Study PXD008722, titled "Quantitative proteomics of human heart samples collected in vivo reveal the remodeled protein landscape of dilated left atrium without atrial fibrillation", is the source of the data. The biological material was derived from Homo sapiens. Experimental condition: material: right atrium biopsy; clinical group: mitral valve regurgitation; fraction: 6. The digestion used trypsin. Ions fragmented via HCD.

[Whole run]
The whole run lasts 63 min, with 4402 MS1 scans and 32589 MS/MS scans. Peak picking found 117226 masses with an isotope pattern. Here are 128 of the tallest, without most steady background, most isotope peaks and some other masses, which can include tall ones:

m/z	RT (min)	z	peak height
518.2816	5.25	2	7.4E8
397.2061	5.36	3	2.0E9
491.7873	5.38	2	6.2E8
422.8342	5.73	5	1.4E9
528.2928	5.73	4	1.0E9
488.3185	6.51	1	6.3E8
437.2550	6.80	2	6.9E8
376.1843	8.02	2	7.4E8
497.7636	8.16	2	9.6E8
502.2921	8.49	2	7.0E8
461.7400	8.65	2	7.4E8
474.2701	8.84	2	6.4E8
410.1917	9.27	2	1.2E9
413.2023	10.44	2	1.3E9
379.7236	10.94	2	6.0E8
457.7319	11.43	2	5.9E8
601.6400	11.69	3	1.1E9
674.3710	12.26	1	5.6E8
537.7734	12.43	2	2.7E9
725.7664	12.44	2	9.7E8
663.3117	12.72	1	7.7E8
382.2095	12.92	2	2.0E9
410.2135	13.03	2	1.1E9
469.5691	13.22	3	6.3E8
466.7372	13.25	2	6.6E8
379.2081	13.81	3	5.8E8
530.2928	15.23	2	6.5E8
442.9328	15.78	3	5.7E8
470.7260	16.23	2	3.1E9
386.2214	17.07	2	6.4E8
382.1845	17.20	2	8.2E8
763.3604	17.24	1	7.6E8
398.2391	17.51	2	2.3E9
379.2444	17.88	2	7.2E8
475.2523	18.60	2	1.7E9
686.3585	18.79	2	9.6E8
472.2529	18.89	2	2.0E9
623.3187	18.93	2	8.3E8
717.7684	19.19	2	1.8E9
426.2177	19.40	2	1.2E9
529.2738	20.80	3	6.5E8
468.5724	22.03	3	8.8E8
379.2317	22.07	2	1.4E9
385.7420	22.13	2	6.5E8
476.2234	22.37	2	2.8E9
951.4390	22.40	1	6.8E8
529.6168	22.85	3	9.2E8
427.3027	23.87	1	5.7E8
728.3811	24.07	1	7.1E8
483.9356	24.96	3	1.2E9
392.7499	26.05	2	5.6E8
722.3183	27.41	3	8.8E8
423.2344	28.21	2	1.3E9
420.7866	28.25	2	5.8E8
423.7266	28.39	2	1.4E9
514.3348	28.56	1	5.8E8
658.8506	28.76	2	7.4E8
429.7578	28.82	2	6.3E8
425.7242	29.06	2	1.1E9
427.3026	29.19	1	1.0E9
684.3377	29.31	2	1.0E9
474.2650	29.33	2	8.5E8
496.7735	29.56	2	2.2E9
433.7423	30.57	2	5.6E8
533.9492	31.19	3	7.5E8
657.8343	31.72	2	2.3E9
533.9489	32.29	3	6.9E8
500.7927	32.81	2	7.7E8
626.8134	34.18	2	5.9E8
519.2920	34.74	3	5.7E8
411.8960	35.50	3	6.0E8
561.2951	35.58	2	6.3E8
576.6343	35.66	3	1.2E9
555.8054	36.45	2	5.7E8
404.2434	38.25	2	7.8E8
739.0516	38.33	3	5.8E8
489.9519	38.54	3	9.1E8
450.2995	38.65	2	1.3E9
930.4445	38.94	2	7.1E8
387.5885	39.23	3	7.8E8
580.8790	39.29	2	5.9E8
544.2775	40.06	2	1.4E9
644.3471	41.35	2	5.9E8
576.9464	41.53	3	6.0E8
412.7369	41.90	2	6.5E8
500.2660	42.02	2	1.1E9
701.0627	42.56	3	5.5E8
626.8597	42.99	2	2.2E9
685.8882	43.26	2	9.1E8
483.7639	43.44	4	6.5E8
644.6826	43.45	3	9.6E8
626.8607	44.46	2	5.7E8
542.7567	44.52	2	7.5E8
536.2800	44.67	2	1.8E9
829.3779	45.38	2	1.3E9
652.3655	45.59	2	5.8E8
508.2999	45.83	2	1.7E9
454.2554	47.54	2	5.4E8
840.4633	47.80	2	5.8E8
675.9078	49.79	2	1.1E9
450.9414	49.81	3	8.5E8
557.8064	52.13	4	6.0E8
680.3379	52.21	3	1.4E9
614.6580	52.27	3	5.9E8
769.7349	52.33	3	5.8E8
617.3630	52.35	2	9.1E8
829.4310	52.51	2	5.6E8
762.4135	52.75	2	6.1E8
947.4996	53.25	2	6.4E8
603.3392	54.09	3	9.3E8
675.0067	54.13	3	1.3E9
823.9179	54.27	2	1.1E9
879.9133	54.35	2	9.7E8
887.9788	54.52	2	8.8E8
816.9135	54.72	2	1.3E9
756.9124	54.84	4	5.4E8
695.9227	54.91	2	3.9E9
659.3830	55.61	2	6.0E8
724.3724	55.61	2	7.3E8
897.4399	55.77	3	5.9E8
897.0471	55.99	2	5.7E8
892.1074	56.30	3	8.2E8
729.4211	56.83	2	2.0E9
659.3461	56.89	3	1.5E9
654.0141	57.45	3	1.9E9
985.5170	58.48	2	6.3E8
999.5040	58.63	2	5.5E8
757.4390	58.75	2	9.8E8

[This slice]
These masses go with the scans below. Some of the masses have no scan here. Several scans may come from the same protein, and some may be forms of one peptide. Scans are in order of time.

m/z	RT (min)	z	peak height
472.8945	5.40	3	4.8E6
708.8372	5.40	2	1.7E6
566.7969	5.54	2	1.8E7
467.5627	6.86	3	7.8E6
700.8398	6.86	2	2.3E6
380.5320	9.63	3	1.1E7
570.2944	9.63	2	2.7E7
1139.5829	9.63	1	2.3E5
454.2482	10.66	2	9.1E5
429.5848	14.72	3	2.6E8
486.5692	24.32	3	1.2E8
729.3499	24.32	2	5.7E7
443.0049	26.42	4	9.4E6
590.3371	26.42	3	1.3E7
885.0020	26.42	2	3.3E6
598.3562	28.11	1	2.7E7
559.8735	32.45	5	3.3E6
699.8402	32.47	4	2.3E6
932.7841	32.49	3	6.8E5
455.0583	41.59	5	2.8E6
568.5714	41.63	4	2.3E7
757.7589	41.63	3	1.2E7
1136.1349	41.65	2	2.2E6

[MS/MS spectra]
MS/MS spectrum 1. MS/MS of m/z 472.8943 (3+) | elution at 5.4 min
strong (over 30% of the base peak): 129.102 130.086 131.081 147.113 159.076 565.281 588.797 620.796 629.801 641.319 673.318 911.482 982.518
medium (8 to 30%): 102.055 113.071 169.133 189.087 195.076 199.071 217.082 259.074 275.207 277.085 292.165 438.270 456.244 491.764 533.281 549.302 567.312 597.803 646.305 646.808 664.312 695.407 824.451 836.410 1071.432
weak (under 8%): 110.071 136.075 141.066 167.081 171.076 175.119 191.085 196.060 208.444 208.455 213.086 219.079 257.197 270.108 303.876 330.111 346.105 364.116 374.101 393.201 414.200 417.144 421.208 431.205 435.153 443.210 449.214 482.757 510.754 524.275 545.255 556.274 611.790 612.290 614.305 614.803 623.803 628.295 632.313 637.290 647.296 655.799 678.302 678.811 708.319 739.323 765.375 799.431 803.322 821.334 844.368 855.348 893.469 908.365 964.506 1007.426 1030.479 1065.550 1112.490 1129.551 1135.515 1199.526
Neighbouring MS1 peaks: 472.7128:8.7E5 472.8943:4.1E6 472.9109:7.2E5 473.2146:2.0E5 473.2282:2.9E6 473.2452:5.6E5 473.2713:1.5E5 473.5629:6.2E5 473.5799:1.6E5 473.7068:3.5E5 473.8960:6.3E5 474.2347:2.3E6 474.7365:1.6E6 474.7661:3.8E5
Peptide: ASEM(ox)ASEKEYKK
ID confidence: high
Peaks accounted for: 102.06 = imm(E), 129.10 = y1-H2O, 130.09 = y1-NH3, 131.08 = a2, 136.08 = imm(Y), 141.07 = b2-H2O, 147.11 = y1, 159.08 = b2, 189.09 = internal-SE-CO, 191.09 = internal-M(ox)A-CO, 199.07 = internal-SE-H2O, 217.08 = internal-SE, 219.08 = internal-M(ox)A, 257.20 = y2-H2O, 259.07 = internal-EM(ox)-H2O, 270.11 = b3-H2O, 275.21 = y2, 277.09 = internal-EM(ox), 292.17 = internal-YK, 346.11 = internal-SEM(ox)-H2O, 364.12 = internal-SEM(ox), 417.14 = b4-H2O, 421.21 = internal-KEY, 435.15 = b4, 438.27 = y3, 449.21 = y11 3+, 456.24 = y7 2+, 482.76 = y8-H2O 2+, 491.76 = y8 2+, 533.28 = y9-CH4SO 2+, 549.30 = y4-H2O, 556.27 = y9-H2O 2+, 565.28 = y9 2+, 567.31 = y4, 597.80 = y10-CH4SO 2+, 620.80 = y10-H2O 2+, 629.80 = y10 2+, 641.32 = y11-CH4SO 2+, 664.31 = y11-H2O 2+, 673.32 = y11 2+, 695.41 = y5, 824.45 = y6, 893.47 = y7-H2O, 911.48 = y7, 964.51 = y8-H2O, 982.52 = y8, 1065.55 = y9-CH4SO, 1129.55 = y9

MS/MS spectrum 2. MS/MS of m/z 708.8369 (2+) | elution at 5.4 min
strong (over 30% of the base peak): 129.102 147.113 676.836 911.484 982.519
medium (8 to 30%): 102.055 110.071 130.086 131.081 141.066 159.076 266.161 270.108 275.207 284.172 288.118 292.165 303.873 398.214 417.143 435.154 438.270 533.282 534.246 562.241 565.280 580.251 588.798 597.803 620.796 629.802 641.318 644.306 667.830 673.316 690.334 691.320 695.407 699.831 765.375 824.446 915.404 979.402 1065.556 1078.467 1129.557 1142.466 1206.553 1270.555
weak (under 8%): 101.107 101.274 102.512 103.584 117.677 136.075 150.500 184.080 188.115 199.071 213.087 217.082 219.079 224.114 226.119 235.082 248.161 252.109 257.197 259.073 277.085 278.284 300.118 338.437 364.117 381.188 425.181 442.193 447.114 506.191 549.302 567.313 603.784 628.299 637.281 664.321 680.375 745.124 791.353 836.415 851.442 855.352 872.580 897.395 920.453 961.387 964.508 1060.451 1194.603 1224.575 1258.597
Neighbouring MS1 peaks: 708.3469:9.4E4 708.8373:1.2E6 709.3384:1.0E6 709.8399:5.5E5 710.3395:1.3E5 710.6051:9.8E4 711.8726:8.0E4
Same neutral mass as scan 1, in a different charge state and at about the same time. Shared peaks include that scan's y5, y6, y7, y8, y9, y9 2+, y10 2+ and y11 2+.
Peptide: ASEM(ox)ASEKEYKK
ID confidence: high
Peaks accounted for: 101.11 = imm(K), 102.06 = imm(E), 129.10 = y1-H2O, 130.09 = y1-NH3, 131.08 = a2, 136.08 = imm(Y), 141.07 = b2-H2O, 147.11 = y1, 159.08 = b2, 199.07 = internal-SE-H2O, 217.08 = internal-SE, 219.08 = internal-M(ox)A, 257.20 = y2-H2O, 259.07 = internal-EM(ox)-H2O, 270.11 = b3-H2O, 275.21 = y2, 277.09 = internal-EM(ox), 288.12 = b3, 292.17 = internal-YK, 364.12 = internal-SEM(ox), 417.14 = b4-H2O, 435.15 = b4, 438.27 = y3, 442.19 = b5-CH4SO, 506.19 = b5, 533.28 = y9-CH4SO 2+, 549.30 = y4-H2O, 565.28 = y9 2+, 567.31 = y4, 597.80 = y10-CH4SO 2+, 620.80 = y10-H2O 2+, 629.80 = y10 2+, 641.32 = y11-CH4SO 2+, 673.32 = y11 2+, 676.84 = p-CH4SO 2+, 695.41 = y5, 699.83 = p-H2O 2+, 824.45 = y6, 911.48 = y7, 915.40 = b9-CH4SO, 961.39 = b9-H2O, 964.51 = y8-H2O, 979.40 = b9, 982.52 = y8, 1065.56 = y9-CH4SO, 1078.47 = b10-CH4SO, 1129.56 = y9, 1142.47 = b10, 1194.60 = y10-CH4SO, 1258.60 = y10, 1270.56 = b11

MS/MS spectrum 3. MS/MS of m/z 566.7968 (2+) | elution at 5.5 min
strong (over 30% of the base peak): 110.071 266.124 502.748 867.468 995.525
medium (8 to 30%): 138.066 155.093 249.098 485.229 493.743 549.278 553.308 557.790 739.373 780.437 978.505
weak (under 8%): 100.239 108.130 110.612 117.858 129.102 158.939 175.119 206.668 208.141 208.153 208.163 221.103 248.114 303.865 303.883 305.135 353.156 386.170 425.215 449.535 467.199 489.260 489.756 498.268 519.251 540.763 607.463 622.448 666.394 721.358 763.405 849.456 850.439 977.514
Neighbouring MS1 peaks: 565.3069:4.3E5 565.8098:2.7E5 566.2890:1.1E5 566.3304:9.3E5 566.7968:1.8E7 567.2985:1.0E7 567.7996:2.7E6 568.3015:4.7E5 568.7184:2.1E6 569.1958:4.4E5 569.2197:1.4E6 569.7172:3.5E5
Peptide: HQSNISYRK
ID confidence: high
Peaks accounted for: 110.07 = imm(H), 129.10 = y1-H2O, 248.11 = b2-H2O, 249.10 = b2-NH3, 266.12 = b2, 353.16 = b3, 467.20 = b4, 485.23 = b8-NH3 2+, 489.26 = y8-H2O 2+, 489.76 = y8-NH3 2+, 493.74 = b8 2+, 498.27 = y8 2+, 553.31 = y4, 557.79 = p-H2O 2+, 666.39 = y5, 763.41 = y6-NH3, 780.44 = y6, 849.46 = y7-H2O, 850.44 = y7-NH3, 867.47 = y7, 977.51 = y8-H2O, 978.51 = y8-NH3, 995.53 = y8

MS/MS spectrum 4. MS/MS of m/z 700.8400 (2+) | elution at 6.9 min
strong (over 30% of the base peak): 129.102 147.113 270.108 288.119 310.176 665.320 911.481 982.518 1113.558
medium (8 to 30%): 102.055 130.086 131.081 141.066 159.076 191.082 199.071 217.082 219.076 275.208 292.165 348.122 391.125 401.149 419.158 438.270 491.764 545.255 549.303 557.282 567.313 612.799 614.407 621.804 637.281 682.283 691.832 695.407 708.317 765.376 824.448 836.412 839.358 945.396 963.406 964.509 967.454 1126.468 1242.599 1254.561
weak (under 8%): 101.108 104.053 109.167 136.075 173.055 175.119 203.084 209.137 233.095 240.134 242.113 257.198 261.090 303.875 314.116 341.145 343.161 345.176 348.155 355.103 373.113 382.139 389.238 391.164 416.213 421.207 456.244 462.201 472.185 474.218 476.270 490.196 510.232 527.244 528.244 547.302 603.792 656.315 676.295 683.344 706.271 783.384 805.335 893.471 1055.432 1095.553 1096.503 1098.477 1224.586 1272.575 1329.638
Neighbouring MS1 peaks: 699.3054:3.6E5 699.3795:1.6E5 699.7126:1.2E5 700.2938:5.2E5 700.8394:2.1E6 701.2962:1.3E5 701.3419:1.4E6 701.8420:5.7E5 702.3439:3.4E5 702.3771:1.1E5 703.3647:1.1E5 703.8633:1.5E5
Compared with scan 2, this peptide measures about 15.99 Da lighter. Recurring here: that scan's y1, y2, y3, y4, y5, y6, y7 and y8. Moved by the same mass: scan 2's b4 to 419.16, b5 to 490.20, b9 to 963.41, b10 to 1126.47, b11 to 1254.56.
Peptide: ASEMASEKEYKK
ID confidence: high
Peaks accounted for: 101.11 = imm(K), 102.06 = imm(E), 104.05 = imm(M), 129.10 = y1-H2O, 130.09 = y1-NH3, 131.08 = a2, 136.08 = imm(Y), 141.07 = b2-H2O, 147.11 = y1, 159.08 = b2, 199.07 = internal-SE-H2O, 203.08 = internal-MA, 217.08 = internal-SE, 233.10 = internal-EM-CO, 257.20 = y2-H2O, 261.09 = internal-EM, 270.11 = b3-H2O, 275.21 = y2, 288.12 = b3, 292.17 = internal-YK, 345.18 = internal-SEK, 348.12 = internal-SEM, 391.16 = a4, 401.15 = b4-H2O, 416.21 = internal-ASEK, 419.16 = b4, 421.21 = internal-KEY, 438.27 = y3, 456.24 = y7 2+, 462.20 = a5, 472.19 = b5-H2O, 474.22 = internal-SEKE, 490.20 = b5, 491.76 = y8 2+, 549.30 = y4-H2O, 557.28 = y9 2+, 567.31 = y4, 612.80 = y10-H2O 2+, 621.80 = y10 2+, 656.32 = y11-H2O 2+, 665.32 = y11 2+, 691.83 = p-H2O 2+, 695.41 = y5, 706.27 = b7, 824.45 = y6, 893.47 = y7-H2O, 911.48 = y7, 945.40 = b9-H2O, 963.41 = b9, 964.51 = y8-H2O, 982.52 = y8, 1095.55 = y9-H2O, 1098.48 = a10, 1113.56 = y9, 1126.47 = b10, 1224.59 = y10-H2O, 1242.60 = y10, 1254.56 = b11, 1329.64 = y11

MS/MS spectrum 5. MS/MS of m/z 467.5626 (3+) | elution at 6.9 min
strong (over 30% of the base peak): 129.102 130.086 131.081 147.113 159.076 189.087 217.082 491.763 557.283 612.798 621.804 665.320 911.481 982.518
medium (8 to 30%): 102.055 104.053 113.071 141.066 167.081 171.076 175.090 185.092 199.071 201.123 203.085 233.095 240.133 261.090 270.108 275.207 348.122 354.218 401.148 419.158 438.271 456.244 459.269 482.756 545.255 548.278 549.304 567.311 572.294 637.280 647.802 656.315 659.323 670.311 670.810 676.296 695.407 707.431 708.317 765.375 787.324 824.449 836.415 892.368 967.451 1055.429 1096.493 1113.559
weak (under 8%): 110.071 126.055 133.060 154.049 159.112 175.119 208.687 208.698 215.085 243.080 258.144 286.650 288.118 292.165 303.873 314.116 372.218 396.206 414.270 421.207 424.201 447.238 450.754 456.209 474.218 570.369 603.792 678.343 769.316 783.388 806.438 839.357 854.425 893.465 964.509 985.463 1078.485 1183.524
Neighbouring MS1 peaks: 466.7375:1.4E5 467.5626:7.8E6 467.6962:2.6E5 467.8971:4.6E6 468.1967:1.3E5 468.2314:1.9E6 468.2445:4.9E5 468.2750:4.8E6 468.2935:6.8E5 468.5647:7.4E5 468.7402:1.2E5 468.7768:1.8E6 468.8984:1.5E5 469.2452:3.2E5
The same neutral mass as scan 4, at another charge and at about the same time. Shared peaks include scan 4's y7, y7 2+, y8, y8 2+, y9, y9 2+, y10 2+ and y11 2+.
Peptide: ASEMASEKEYKK
ID confidence: high
Peaks accounted for: 102.06 = imm(E), 104.05 = imm(M), 129.10 = y1-H2O, 130.09 = y1-NH3, 131.08 = a2, 141.07 = b2-H2O, 147.11 = y1, 159.08 = b2, 175.09 = internal-MA-CO, 189.09 = internal-SE-CO, 199.07 = internal-SE-H2O, 203.09 = internal-MA, 217.08 = internal-SE, 233.10 = internal-EM-CO, 240.13 = internal-EK-H2O, 243.08 = internal-EM-H2O, 258.14 = internal-EK, 261.09 = internal-EM, 270.11 = b3-H2O, 275.21 = y2, 288.12 = b3, 292.17 = internal-YK, 348.12 = internal-SEM, 401.15 = b4-H2O, 419.16 = b4, 421.21 = internal-KEY, 438.27 = y3, 447.24 = y7-H2O 2+, 456.24 = y7 2+, 474.22 = internal-SEKE, 482.76 = y8-H2O 2+, 491.76 = y8 2+, 548.28 = y9-H2O 2+, 549.30 = y4-H2O, 557.28 = y9 2+, 567.31 = y4, 612.80 = y10-H2O 2+, 621.80 = y10 2+, 656.32 = y11-H2O 2+, 665.32 = y11 2+, 695.41 = y5, 806.44 = y6-H2O, 824.45 = y6, 893.47 = y7-H2O, 911.48 = y7, 964.51 = y8-H2O, 982.52 = y8, 1113.56 = y9

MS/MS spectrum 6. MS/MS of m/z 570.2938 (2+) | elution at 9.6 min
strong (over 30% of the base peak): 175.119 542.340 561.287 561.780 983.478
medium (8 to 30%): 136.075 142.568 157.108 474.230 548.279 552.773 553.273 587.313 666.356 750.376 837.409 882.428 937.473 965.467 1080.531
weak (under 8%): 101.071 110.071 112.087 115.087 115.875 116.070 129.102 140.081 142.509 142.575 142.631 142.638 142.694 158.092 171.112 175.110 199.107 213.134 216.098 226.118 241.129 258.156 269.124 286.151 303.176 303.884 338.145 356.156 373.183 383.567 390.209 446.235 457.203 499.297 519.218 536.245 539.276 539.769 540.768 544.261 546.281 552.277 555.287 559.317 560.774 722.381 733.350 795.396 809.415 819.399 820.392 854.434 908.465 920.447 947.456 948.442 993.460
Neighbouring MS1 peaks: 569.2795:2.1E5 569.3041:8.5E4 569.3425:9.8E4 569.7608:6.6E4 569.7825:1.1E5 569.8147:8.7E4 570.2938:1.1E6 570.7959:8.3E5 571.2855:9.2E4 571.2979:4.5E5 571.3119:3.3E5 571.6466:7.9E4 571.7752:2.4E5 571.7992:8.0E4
Peptide: RTSEIYSQR
ID confidence: high
Peaks accounted for: 101.07 = imm(Q), 112.09 = imm(R-NH3), 136.08 = imm(Y), 157.11 = y1-H2O, 158.09 = y1-NH3, 175.12 = y1, 216.10 = internal-SQ, 241.13 = b2-NH3, 258.16 = b2, 286.15 = y2-NH3, 303.18 = y2, 373.18 = y3-NH3, 390.21 = y3, 446.24 = a4, 457.20 = b4-NH3, 474.23 = b4, 536.25 = y4-NH3, 553.27 = y4, 559.32 = a5, 561.29 = p-H2O 2+, 561.78 = p-NH3 2+, 587.31 = b5, 666.36 = y5, 722.38 = a6, 733.35 = b6-NH3, 750.38 = b6, 795.40 = y6, 809.42 = a7, 819.40 = b7-H2O, 837.41 = b7, 882.43 = y7, 937.47 = a8, 947.46 = b8-H2O, 948.44 = b8-NH3, 965.47 = b8, 983.48 = y8

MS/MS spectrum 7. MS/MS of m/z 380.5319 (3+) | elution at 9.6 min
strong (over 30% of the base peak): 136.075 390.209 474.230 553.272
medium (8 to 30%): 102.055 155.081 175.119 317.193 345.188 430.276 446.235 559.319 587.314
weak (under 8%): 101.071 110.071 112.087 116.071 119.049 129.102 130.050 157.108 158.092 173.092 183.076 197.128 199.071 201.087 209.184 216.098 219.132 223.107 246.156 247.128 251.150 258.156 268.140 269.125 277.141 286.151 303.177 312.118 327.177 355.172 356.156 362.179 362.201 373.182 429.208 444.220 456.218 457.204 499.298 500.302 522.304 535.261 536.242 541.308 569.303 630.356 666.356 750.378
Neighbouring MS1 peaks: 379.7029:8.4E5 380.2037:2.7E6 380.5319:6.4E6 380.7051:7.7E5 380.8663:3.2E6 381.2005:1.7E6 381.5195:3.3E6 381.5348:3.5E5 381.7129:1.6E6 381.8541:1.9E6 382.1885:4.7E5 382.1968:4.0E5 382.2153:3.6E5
The same neutral mass as scan 6, at another charge and at about the same time. Recurring here: scan 6's b4, b5, b6, y1, y2, y3, y4 and y5.
Peptide: RTSEIYSQR
ID confidence: high
Peaks accounted for: 101.07 = imm(Q), 102.06 = imm(E), 112.09 = imm(R-NH3), 136.08 = imm(Y), 157.11 = y1-H2O, 158.09 = y1-NH3, 175.12 = y1, 216.10 = internal-SQ, 258.16 = b2, 277.14 = y4 2+, 286.15 = y2-NH3, 303.18 = y2, 317.19 = a3, 327.18 = b3-H2O, 345.19 = b3, 373.18 = y3-NH3, 390.21 = y3, 446.24 = a4, 456.22 = b4-H2O, 457.20 = b4-NH3, 474.23 = b4, 535.26 = y4-H2O, 536.24 = y4-NH3, 553.27 = y4, 559.32 = a5, 569.30 = b5-H2O, 587.31 = b5, 666.36 = y5, 750.38 = b6

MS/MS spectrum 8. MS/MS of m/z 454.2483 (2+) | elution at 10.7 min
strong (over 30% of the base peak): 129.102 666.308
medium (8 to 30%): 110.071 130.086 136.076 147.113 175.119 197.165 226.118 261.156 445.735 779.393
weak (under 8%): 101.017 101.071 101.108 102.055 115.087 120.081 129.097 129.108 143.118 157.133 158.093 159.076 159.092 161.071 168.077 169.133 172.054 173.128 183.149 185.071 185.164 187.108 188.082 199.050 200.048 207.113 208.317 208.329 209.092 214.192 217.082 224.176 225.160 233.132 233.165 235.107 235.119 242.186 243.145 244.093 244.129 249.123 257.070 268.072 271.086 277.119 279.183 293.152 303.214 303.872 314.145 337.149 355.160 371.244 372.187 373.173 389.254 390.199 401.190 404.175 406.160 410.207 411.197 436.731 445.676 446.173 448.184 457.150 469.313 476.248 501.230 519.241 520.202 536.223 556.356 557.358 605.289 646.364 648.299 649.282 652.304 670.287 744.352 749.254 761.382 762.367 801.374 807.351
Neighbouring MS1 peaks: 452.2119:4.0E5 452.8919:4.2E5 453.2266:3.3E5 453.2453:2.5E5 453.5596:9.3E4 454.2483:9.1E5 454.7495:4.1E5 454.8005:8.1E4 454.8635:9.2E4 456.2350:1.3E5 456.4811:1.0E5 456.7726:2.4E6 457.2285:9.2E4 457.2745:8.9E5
Peptide: KLFEENK
ID confidence: high
Peaks accounted for: 101.11 = a1, 102.06 = imm(E), 120.08 = imm(F), 129.10 = y1-H2O, 130.09 = y1-NH3, 147.11 = y1, 214.19 = a2, 224.18 = b2-H2O, 225.16 = b2-NH3, 242.19 = b2, 243.15 = y2-H2O, 244.13 = y2-NH3, 261.16 = y2, 371.24 = b3-H2O, 372.19 = y3-H2O, 373.17 = y3-NH3, 389.25 = b3, 390.20 = y3, 406.16 = internal-FEE, 445.74 = p-NH3 2+, 501.23 = y4-H2O, 519.24 = y4, 520.20 = internal-FEEN, 648.30 = y5-H2O, 649.28 = y5-NH3, 666.31 = y5, 744.35 = b6-NH3, 761.38 = b6, 762.37 = y6-NH3, 779.39 = y6

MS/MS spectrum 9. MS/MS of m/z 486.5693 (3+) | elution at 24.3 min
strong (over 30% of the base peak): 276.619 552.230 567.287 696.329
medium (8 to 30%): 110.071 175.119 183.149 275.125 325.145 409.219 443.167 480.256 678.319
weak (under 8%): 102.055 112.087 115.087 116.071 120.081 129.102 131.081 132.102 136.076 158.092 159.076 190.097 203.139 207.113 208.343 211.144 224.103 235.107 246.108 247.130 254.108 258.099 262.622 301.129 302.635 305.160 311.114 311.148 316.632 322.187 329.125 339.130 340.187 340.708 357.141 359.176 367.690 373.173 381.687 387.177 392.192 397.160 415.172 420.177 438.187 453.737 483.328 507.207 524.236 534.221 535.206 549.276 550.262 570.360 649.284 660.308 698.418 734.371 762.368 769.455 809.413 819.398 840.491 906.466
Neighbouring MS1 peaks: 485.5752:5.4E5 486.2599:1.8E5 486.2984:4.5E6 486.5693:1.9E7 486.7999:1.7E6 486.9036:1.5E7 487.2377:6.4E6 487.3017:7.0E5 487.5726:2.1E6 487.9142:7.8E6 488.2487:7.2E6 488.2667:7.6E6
Peptide: HHYNPLESASFR
ID confidence: high
Peaks accounted for: 102.06 = imm(E), 110.07 = imm(H), 112.09 = imm(R-NH3), 120.08 = imm(F), 131.08 = internal-SA-CO, 136.08 = imm(Y), 158.09 = y1-NH3, 159.08 = internal-SA, 175.12 = y1, 183.15 = internal-PL-CO, 207.11 = internal-SF-CO, 211.14 = internal-PL, 235.11 = internal-SF, 246.11 = internal-SAS, 247.13 = a2, 275.13 = b2, 276.62 = b4 2+, 301.13 = internal-HY, 305.16 = y2-NH3, 316.63 = b5-NH3 2+, 322.19 = y2, 325.15 = b5 2+, 340.19 = internal-PLE, 373.17 = b6-NH3 2+, 381.69 = b6 2+, 392.19 = y3-NH3, 409.22 = y3, 415.17 = internal-HYN, 420.18 = b3-H2O, 438.19 = b3, 453.74 = y8 2+, 480.26 = y4, 524.24 = a4, 534.22 = b4-H2O, 535.21 = b4-NH3, 549.28 = y5-H2O, 550.26 = y5-NH3, 552.23 = b4, 567.29 = y5, 649.28 = b5, 678.32 = y6-H2O, 696.33 = y6, 734.37 = a6, 762.37 = b6, 809.41 = y7, 906.47 = y8

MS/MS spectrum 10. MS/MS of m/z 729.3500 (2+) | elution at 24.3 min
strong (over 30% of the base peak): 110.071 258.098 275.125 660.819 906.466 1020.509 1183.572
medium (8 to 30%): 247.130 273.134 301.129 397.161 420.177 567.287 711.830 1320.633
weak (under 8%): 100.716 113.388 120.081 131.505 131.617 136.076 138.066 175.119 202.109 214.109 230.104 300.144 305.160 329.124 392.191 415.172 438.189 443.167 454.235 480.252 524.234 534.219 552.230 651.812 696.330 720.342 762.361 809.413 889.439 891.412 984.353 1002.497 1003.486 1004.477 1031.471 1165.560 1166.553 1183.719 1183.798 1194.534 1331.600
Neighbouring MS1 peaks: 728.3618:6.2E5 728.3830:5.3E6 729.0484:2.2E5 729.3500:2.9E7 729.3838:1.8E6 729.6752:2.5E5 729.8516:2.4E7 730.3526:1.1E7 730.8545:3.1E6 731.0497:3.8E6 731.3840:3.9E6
Same neutral mass as scan 9, at another charge and at about the same time. Shared peaks include scan 9's b4, b6, y1, y4, y5, y6, y7 and y8.
Peptide: HHYNPLESASFR
ID confidence: high
Peaks accounted for: 110.07 = imm(H), 120.08 = imm(F), 136.08 = imm(Y), 175.12 = y1, 247.13 = a2, 273.13 = internal-HY-CO, 275.13 = b2, 301.13 = internal-HY, 305.16 = y2-NH3, 392.19 = y3-NH3, 415.17 = internal-HYN, 420.18 = b3-H2O, 438.19 = b3, 480.25 = y4, 524.23 = a4, 534.22 = b4-H2O, 552.23 = b4, 567.29 = y5, 651.81 = y11-H2O 2+, 660.82 = y11 2+, 696.33 = y6, 720.34 = p-H2O 2+, 762.36 = b6, 809.41 = y7, 889.44 = y8-NH3, 891.41 = b7, 906.47 = y8, 1002.50 = y9-H2O, 1003.49 = y9-NH3, 1020.51 = y9, 1031.47 = b9-H2O, 1165.56 = y10-H2O, 1166.55 = y10-NH3, 1183.57 = y10, 1320.63 = y11

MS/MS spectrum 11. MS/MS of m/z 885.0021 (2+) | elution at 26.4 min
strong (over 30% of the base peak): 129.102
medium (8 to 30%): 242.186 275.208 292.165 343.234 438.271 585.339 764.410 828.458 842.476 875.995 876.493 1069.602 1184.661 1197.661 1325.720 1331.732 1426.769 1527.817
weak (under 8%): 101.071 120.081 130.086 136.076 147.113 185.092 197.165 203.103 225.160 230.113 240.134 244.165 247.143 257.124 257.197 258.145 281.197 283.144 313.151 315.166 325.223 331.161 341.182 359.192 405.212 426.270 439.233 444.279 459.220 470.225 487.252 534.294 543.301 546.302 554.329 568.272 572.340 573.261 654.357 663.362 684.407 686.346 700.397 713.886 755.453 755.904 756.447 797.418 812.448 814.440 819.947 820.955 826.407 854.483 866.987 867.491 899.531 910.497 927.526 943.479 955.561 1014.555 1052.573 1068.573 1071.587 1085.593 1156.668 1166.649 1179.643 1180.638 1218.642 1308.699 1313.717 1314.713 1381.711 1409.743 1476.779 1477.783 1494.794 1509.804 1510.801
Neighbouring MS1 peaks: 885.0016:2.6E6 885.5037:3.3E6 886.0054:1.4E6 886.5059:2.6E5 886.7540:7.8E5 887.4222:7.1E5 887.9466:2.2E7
Peptide: IKTTQQNISAVFYKK
ID confidence: high
Peaks accounted for: 101.07 = imm(Q), 120.08 = imm(F), 129.10 = y1-H2O, 130.09 = y1-NH3, 136.08 = imm(Y), 147.11 = y1, 185.09 = internal-TT-H2O, 203.10 = internal-TT, 225.16 = b2-NH3, 230.11 = internal-TQ, 240.13 = internal-SAV-H2O, 242.19 = b2, 247.14 = internal-VF, 257.12 = internal-QQ, 257.20 = y2-H2O, 258.15 = internal-SAV, 275.21 = y2, 292.17 = internal-YK, 313.15 = internal-TTQ-H2O, 315.17 = internal-NIS, 325.22 = b3-H2O, 331.16 = internal-TTQ, 343.23 = b3, 405.21 = internal-SAVF, 426.27 = b4-H2O, 438.27 = y3, 439.23 = internal-FYK, 444.28 = b4, 459.22 = internal-TTQQ, 534.29 = b10-H2O 2+, 543.30 = b10 2+, 554.33 = b5-H2O, 572.34 = b5, 585.34 = y4, 654.36 = y11-H2O 2+, 663.36 = y11 2+, 684.41 = y5, 700.40 = b6, 713.89 = y12 2+, 755.90 = y13-NH3 2+, 764.41 = y13 2+, 797.42 = b7-NH3, 814.44 = b7, 819.95 = y14-NH3 2+, 828.46 = y14 2+, 842.48 = y7, 876.00 = p-H2O 2+, 876.49 = p-NH3 2+, 899.53 = a8, 910.50 = b8-NH3, 927.53 = b8, 955.56 = y8, 1014.56 = b9, 1052.57 = y9-NH3, 1068.57 = b10-NH3, 1069.60 = y9, 1085.59 = b10, 1156.67 = a11, 1166.65 = b11-H2O, 1179.64 = y10-H2O, 1180.64 = y10-NH3, 1184.66 = b11, 1197.66 = y10, 1308.70 = y11-NH3, 1313.72 = b12-H2O, 1314.71 = b12-NH3, 1325.72 = y11, 1331.73 = b12, 1409.74 = y12-NH3, 1426.77 = y12, 1476.78 = b13-H2O, 1477.78 = b13-H2O isotope, 1494.79 = b13, 1509.80 = y13-H2O, 1510.80 = y13-NH3, 1527.82 = y13

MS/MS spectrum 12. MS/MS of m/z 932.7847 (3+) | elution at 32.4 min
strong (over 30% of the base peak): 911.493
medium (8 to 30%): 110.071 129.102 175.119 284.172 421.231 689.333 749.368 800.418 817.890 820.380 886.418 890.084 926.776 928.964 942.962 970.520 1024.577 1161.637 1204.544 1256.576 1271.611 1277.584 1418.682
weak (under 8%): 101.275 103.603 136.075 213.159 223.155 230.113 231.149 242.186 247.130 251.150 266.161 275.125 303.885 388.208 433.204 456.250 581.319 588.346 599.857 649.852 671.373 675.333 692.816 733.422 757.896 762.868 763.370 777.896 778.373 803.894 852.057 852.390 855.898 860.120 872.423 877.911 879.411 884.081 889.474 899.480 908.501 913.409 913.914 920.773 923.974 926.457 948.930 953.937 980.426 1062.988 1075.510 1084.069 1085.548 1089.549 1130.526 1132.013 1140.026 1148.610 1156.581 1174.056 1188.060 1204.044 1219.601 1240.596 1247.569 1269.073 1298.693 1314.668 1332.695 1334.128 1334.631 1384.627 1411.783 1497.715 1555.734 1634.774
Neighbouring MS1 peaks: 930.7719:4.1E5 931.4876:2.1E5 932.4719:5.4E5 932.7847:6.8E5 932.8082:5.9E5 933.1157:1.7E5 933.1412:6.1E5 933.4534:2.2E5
Peptide: KLFEENKGMYHFDADAVEHLHHK picked at isotope +1
ID confidence: high
Peaks accounted for: 110.07 = imm(H), 129.10 = y1-H2O, 136.08 = imm(Y), 242.19 = b2, 266.16 = y2-H2O, 284.17 = y2, 388.21 = internal-HLH, 421.23 = y3, 671.37 = y5, 689.33 = b11 2+, 762.87 = b12 2+, 763.37 = b12 2+ isotope, 778.37 = y13 2+, 800.42 = y6, 820.38 = b13 2+, 852.06 = y21 3+, 852.39 = y21 3+ isotope, 855.90 = b14 2+, 889.47 = b7, 899.48 = y7, 913.41 = b15 2+, 913.91 = b15 2+ isotope, 926.46 = p-H2O 3+, 926.78 = p-NH3 3+, 948.93 = b16 2+, 953.94 = y16 2+, 970.52 = y8, 1062.99 = b18 2+, 1085.55 = y9, 1130.53 = y19-H2O 2+, 1156.58 = y10, 1188.06 = b20 2+, 1204.04 = y20 2+, 1204.54 = y20 2+ isotope, 1240.60 = b10, 1247.57 = b21-H2O 2+, 1256.58 = b21 2+, 1269.07 = y21-NH3 2+, 1271.61 = y11, 1277.58 = y21 2+, 1334.13 = y22 2+, 1334.63 = y22 2+ isotope, 1418.68 = y12, 1555.73 = y13

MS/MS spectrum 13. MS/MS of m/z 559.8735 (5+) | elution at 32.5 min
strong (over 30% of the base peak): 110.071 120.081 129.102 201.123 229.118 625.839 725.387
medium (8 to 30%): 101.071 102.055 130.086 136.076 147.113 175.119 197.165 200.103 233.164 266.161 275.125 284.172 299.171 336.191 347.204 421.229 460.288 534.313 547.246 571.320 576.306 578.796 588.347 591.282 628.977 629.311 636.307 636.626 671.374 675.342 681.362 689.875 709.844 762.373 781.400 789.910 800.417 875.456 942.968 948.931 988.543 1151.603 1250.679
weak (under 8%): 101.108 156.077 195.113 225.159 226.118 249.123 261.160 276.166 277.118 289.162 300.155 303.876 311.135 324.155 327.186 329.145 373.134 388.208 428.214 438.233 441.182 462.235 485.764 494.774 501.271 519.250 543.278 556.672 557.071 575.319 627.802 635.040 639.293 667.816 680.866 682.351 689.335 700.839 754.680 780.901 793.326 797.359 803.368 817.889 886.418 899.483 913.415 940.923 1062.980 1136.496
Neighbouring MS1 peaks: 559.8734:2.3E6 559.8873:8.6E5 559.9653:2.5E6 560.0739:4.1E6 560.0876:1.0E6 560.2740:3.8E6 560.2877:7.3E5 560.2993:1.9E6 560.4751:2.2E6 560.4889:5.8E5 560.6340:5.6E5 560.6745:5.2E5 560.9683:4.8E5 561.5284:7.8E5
Peptide: KLFEENKGMYHFDADAVEHLHHK
ID confidence: high
Peaks accounted for: 101.11 = a1, 102.06 = imm(E), 110.07 = imm(H), 120.08 = imm(F), 129.10 = y1-H2O, 130.09 = y1-NH3, 136.08 = imm(Y), 147.11 = y1, 225.16 = b2-NH3, 266.16 = y2-H2O, 284.17 = y2, 336.19 = y5 2+, 373.13 = internal-EEN, 388.21 = internal-HLH, 421.23 = y3, 485.76 = y8 2+, 501.27 = b4-NH3, 519.25 = y13 3+, 534.31 = y4, 543.28 = y9 2+, 578.80 = y10 2+, 627.80 = y11-NH3 2+, 636.31 = y11 2+, 671.37 = y5, 689.34 = b11 2+, 700.84 = y12-H2O 2+, 709.84 = y12 2+, 754.68 = b19 3+, 800.42 = y6, 899.48 = y7, 913.42 = b15 2+, 948.93 = b16 2+, 1062.98 = b18 2+
Probable co-eluting peptide: VEAQVYILSKEEGGR (3+, m/z 559.97): 175.12 = y1, 229.12 = b2, 289.16 = y3, 300.16 = b3, 428.21 = b4, 547.25 = y5, 675.34 = y6, 762.37 = y7, 875.46 = y8, 988.54 = y9, 1151.60 = y10, 1250.68 = y11

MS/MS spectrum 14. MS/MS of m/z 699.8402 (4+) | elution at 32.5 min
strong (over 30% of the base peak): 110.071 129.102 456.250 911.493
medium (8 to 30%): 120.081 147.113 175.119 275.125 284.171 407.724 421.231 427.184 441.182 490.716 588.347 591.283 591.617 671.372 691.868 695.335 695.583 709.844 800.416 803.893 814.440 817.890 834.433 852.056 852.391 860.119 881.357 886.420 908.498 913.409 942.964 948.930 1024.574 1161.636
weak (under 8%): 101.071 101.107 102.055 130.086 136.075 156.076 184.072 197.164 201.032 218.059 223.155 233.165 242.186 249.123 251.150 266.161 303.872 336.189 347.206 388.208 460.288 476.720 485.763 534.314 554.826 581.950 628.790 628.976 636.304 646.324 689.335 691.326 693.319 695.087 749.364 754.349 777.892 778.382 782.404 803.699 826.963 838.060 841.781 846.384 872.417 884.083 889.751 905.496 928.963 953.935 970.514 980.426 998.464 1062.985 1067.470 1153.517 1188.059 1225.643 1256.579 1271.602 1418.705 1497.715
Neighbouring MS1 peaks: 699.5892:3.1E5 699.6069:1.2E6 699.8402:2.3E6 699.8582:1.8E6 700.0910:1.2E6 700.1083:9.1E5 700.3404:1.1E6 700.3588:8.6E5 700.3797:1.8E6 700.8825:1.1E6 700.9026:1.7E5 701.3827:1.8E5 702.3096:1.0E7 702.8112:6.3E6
Peptide: KLFEENKGMYHFDADAVEHLHHK picked at isotope +1
ID confidence: high
Peaks accounted for: 101.11 = a1, 102.06 = imm(E), 110.07 = imm(H), 120.08 = imm(F), 129.10 = y1-H2O, 130.09 = y1-NH3, 136.08 = imm(Y), 147.11 = y1, 242.19 = b2, 266.16 = y2-H2O, 284.17 = y2, 336.19 = y5 2+, 388.21 = internal-HLH, 421.23 = y3, 485.76 = y8 2+, 534.31 = y4, 636.30 = y11 2+, 671.37 = y5, 689.34 = b11 2+, 695.09 = p-H2O 4+, 695.34 = p-NH3 4+, 695.58 = p-NH3 4+ isotope, 709.84 = y12 2+, 754.35 = b12-NH3 2+, 782.40 = y6-H2O, 800.42 = y6, 838.06 = b21 3+, 852.06 = y21 3+, 852.39 = y21 3+ isotope, 889.75 = y22 3+, 913.41 = b15 2+, 948.93 = b16 2+, 953.94 = y16 2+, 970.51 = y8, 998.46 = b17 2+, 1062.99 = b18 2+, 1188.06 = b20 2+, 1256.58 = b21 2+, 1271.60 = y11

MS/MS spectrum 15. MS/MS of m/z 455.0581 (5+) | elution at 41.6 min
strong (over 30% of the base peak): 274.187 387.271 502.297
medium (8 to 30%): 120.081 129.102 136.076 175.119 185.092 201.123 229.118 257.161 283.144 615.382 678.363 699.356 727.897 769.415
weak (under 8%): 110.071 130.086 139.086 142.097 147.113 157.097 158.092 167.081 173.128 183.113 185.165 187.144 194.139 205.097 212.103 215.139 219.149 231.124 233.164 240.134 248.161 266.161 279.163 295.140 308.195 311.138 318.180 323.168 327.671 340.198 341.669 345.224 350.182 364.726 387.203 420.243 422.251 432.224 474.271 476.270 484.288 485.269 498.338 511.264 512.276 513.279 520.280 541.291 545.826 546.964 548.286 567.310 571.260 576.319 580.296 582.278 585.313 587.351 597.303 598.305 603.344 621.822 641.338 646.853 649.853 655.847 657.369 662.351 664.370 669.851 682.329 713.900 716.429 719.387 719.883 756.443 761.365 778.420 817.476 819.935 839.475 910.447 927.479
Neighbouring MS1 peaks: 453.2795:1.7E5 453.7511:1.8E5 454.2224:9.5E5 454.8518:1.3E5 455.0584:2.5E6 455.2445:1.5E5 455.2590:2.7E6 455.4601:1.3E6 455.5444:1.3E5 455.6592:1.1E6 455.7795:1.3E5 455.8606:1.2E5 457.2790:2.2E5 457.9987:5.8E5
Peptide: KHGVYNPNKIFGVTTLDIVR
ID confidence: high
Peaks accounted for: 110.07 = imm(H), 120.08 = imm(F), 129.10 = internal-GV-CO, 136.08 = imm(Y), 157.10 = internal-GV, 158.09 = y1-NH3, 173.13 = internal-VT-CO, 175.12 = y1, 183.11 = internal-VT-H2O, 187.14 = internal-TL-CO, 194.14 = y3 2+, 201.12 = internal-VT, 205.10 = internal-FG, 212.10 = internal-NP, 215.14 = internal-TL, 229.12 = internal-LD, 257.16 = y2-NH3, 266.16 = b2, 274.19 = y2, 308.20 = y5 2+, 318.18 = internal-IFG, 340.20 = internal-PNK, 341.67 = b6-NH3 2+, 350.18 = b6 2+, 387.27 = y3, 422.25 = b4, 484.29 = y4-H2O, 485.27 = y4-NH3, 502.30 = y4, 511.26 = b9-NH3 2+, 576.32 = b10 2+, 585.31 = b5, 615.38 = y5, 641.34 = b11-NH3 2+, 649.85 = b11 2+, 657.37 = internal-PNKIFG, 669.85 = b12-NH3 2+, 678.36 = b12 2+, 682.33 = b6-NH3, 699.36 = b6, 716.43 = y6, 719.39 = b13-NH3 2+, 727.90 = b13 2+, 769.42 = b14-H2O 2+, 778.42 = b14 2+, 817.48 = y7, 819.94 = b15-H2O 2+, 910.45 = b8

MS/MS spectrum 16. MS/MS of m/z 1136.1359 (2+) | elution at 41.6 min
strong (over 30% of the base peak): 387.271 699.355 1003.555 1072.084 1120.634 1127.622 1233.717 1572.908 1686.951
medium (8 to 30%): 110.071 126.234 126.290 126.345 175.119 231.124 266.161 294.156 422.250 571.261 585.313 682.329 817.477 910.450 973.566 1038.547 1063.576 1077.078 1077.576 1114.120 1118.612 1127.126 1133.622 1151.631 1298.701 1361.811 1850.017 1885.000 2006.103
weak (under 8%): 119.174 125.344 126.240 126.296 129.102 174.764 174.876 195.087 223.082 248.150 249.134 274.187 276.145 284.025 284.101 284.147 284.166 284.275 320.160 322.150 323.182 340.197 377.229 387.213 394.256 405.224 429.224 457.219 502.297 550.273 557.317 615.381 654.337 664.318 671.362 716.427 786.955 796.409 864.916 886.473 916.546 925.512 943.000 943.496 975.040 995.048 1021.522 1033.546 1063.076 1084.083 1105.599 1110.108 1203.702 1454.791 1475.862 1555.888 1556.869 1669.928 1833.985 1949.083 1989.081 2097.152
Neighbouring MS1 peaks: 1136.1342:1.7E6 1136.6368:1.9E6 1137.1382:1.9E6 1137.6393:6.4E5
The same neutral mass as scan 15, at another charge and at about the same time. Shared peaks include scan 15's b8, y1, y2, y3, y4, y5, y6 and y7.
Peptide: KHGVYNPNKIFGVTTLDIVR
ID confidence: high
Peaks accounted for: 110.07 = imm(H), 175.12 = y1, 195.09 = internal-HG, 248.15 = b2-H2O, 249.13 = b2-NH3, 266.16 = b2, 274.19 = y2, 294.16 = internal-HGV, 320.16 = internal-GVY, 323.18 = b3, 340.20 = internal-PNK, 387.27 = y3, 394.26 = a4, 405.22 = b4-NH3, 422.25 = b4, 457.22 = internal-HGVY, 502.30 = y4, 557.32 = a5, 585.31 = b5, 615.38 = y5, 671.36 = a6, 682.33 = b6-NH3, 699.36 = b6, 716.43 = y6, 786.96 = y14 2+, 796.41 = b7, 817.48 = y7, 910.45 = b8, 916.55 = y8, 925.51 = y16 2+, 943.00 = b17 2+, 943.50 = b17 2+ isotope, 973.57 = y9, 975.04 = y17 2+, 995.05 = y18-NH3 2+, 1003.56 = y18 2+, 1021.52 = b9-NH3, 1038.55 = b9, 1063.08 = y19-H2O 2+, 1063.58 = y19-NH3 2+, 1072.08 = y19 2+, 1120.63 = y10, 1127.13 = p-H2O 2+, 1127.62 = p-NH3 2+, 1133.62 = b10-H2O, 1151.63 = b10, 1233.72 = y11, 1298.70 = b11, 1361.81 = y12, 1454.79 = b13, 1475.86 = y13, 1555.89 = y14-NH3, 1572.91 = y14, 1669.93 = y15-NH3, 1686.95 = y15, 1850.02 = y16, 1885.00 = b17, 1949.08 = y17, 1989.08 = y18-NH3, 2006.10 = y18, 2097.15 = b19

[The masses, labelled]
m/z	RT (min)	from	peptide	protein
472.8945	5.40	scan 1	ASEM(ox)ASEKEYKK	NEBL
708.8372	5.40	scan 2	ASEM(ox)ASEKEYKK	NEBL
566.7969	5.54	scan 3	HQSNISYRK	NEBL
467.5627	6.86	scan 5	ASEMASEKEYKK	NEBL
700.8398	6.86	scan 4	ASEMASEKEYKK	NEBL
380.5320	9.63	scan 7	RTSEIYSQR	NEBL
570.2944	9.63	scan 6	RTSEIYSQR	NEBL
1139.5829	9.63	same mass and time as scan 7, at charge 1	RTSEIYSQR	NEBL
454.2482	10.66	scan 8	KLFEENK	NEBL
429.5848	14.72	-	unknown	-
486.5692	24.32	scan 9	HHYNPLESASFR	NEBL
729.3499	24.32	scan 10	HHYNPLESASFR	NEBL
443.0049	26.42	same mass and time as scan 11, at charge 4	IKTTQQNISAVFYKK	NEBL
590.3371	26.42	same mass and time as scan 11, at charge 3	IKTTQQNISAVFYKK	NEBL
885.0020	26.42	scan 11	IKTTQQNISAVFYKK	NEBL
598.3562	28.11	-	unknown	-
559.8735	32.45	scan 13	KLFEENKGMYHFDADAVEHLHHK	NEBL
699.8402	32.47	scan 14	KLFEENKGMYHFDADAVEHLHHK picked at isotope +1	NEBL
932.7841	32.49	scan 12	KLFEENKGMYHFDADAVEHLHHK picked at isotope +1	NEBL
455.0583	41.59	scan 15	KHGVYNPNKIFGVTTLDIVR	MDH2
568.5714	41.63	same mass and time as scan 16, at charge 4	KHGVYNPNKIFGVTTLDIVR	MDH2
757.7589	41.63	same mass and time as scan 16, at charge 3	KHGVYNPNKIFGVTTLDIVR	MDH2
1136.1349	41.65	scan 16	KHGVYNPNKIFGVTTLDIVR	MDH2

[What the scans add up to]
- Scans 1, 2, 3, 4, 5, 6, 7, 8, 9, 10, 11, 12, 13 and 14: 7 peptides of Nebulette (NEBL, O76041). These scans cover residues 157-165, 244-255, 306-328, 440-451, 550-558 and 583-597 of its 1014 residues.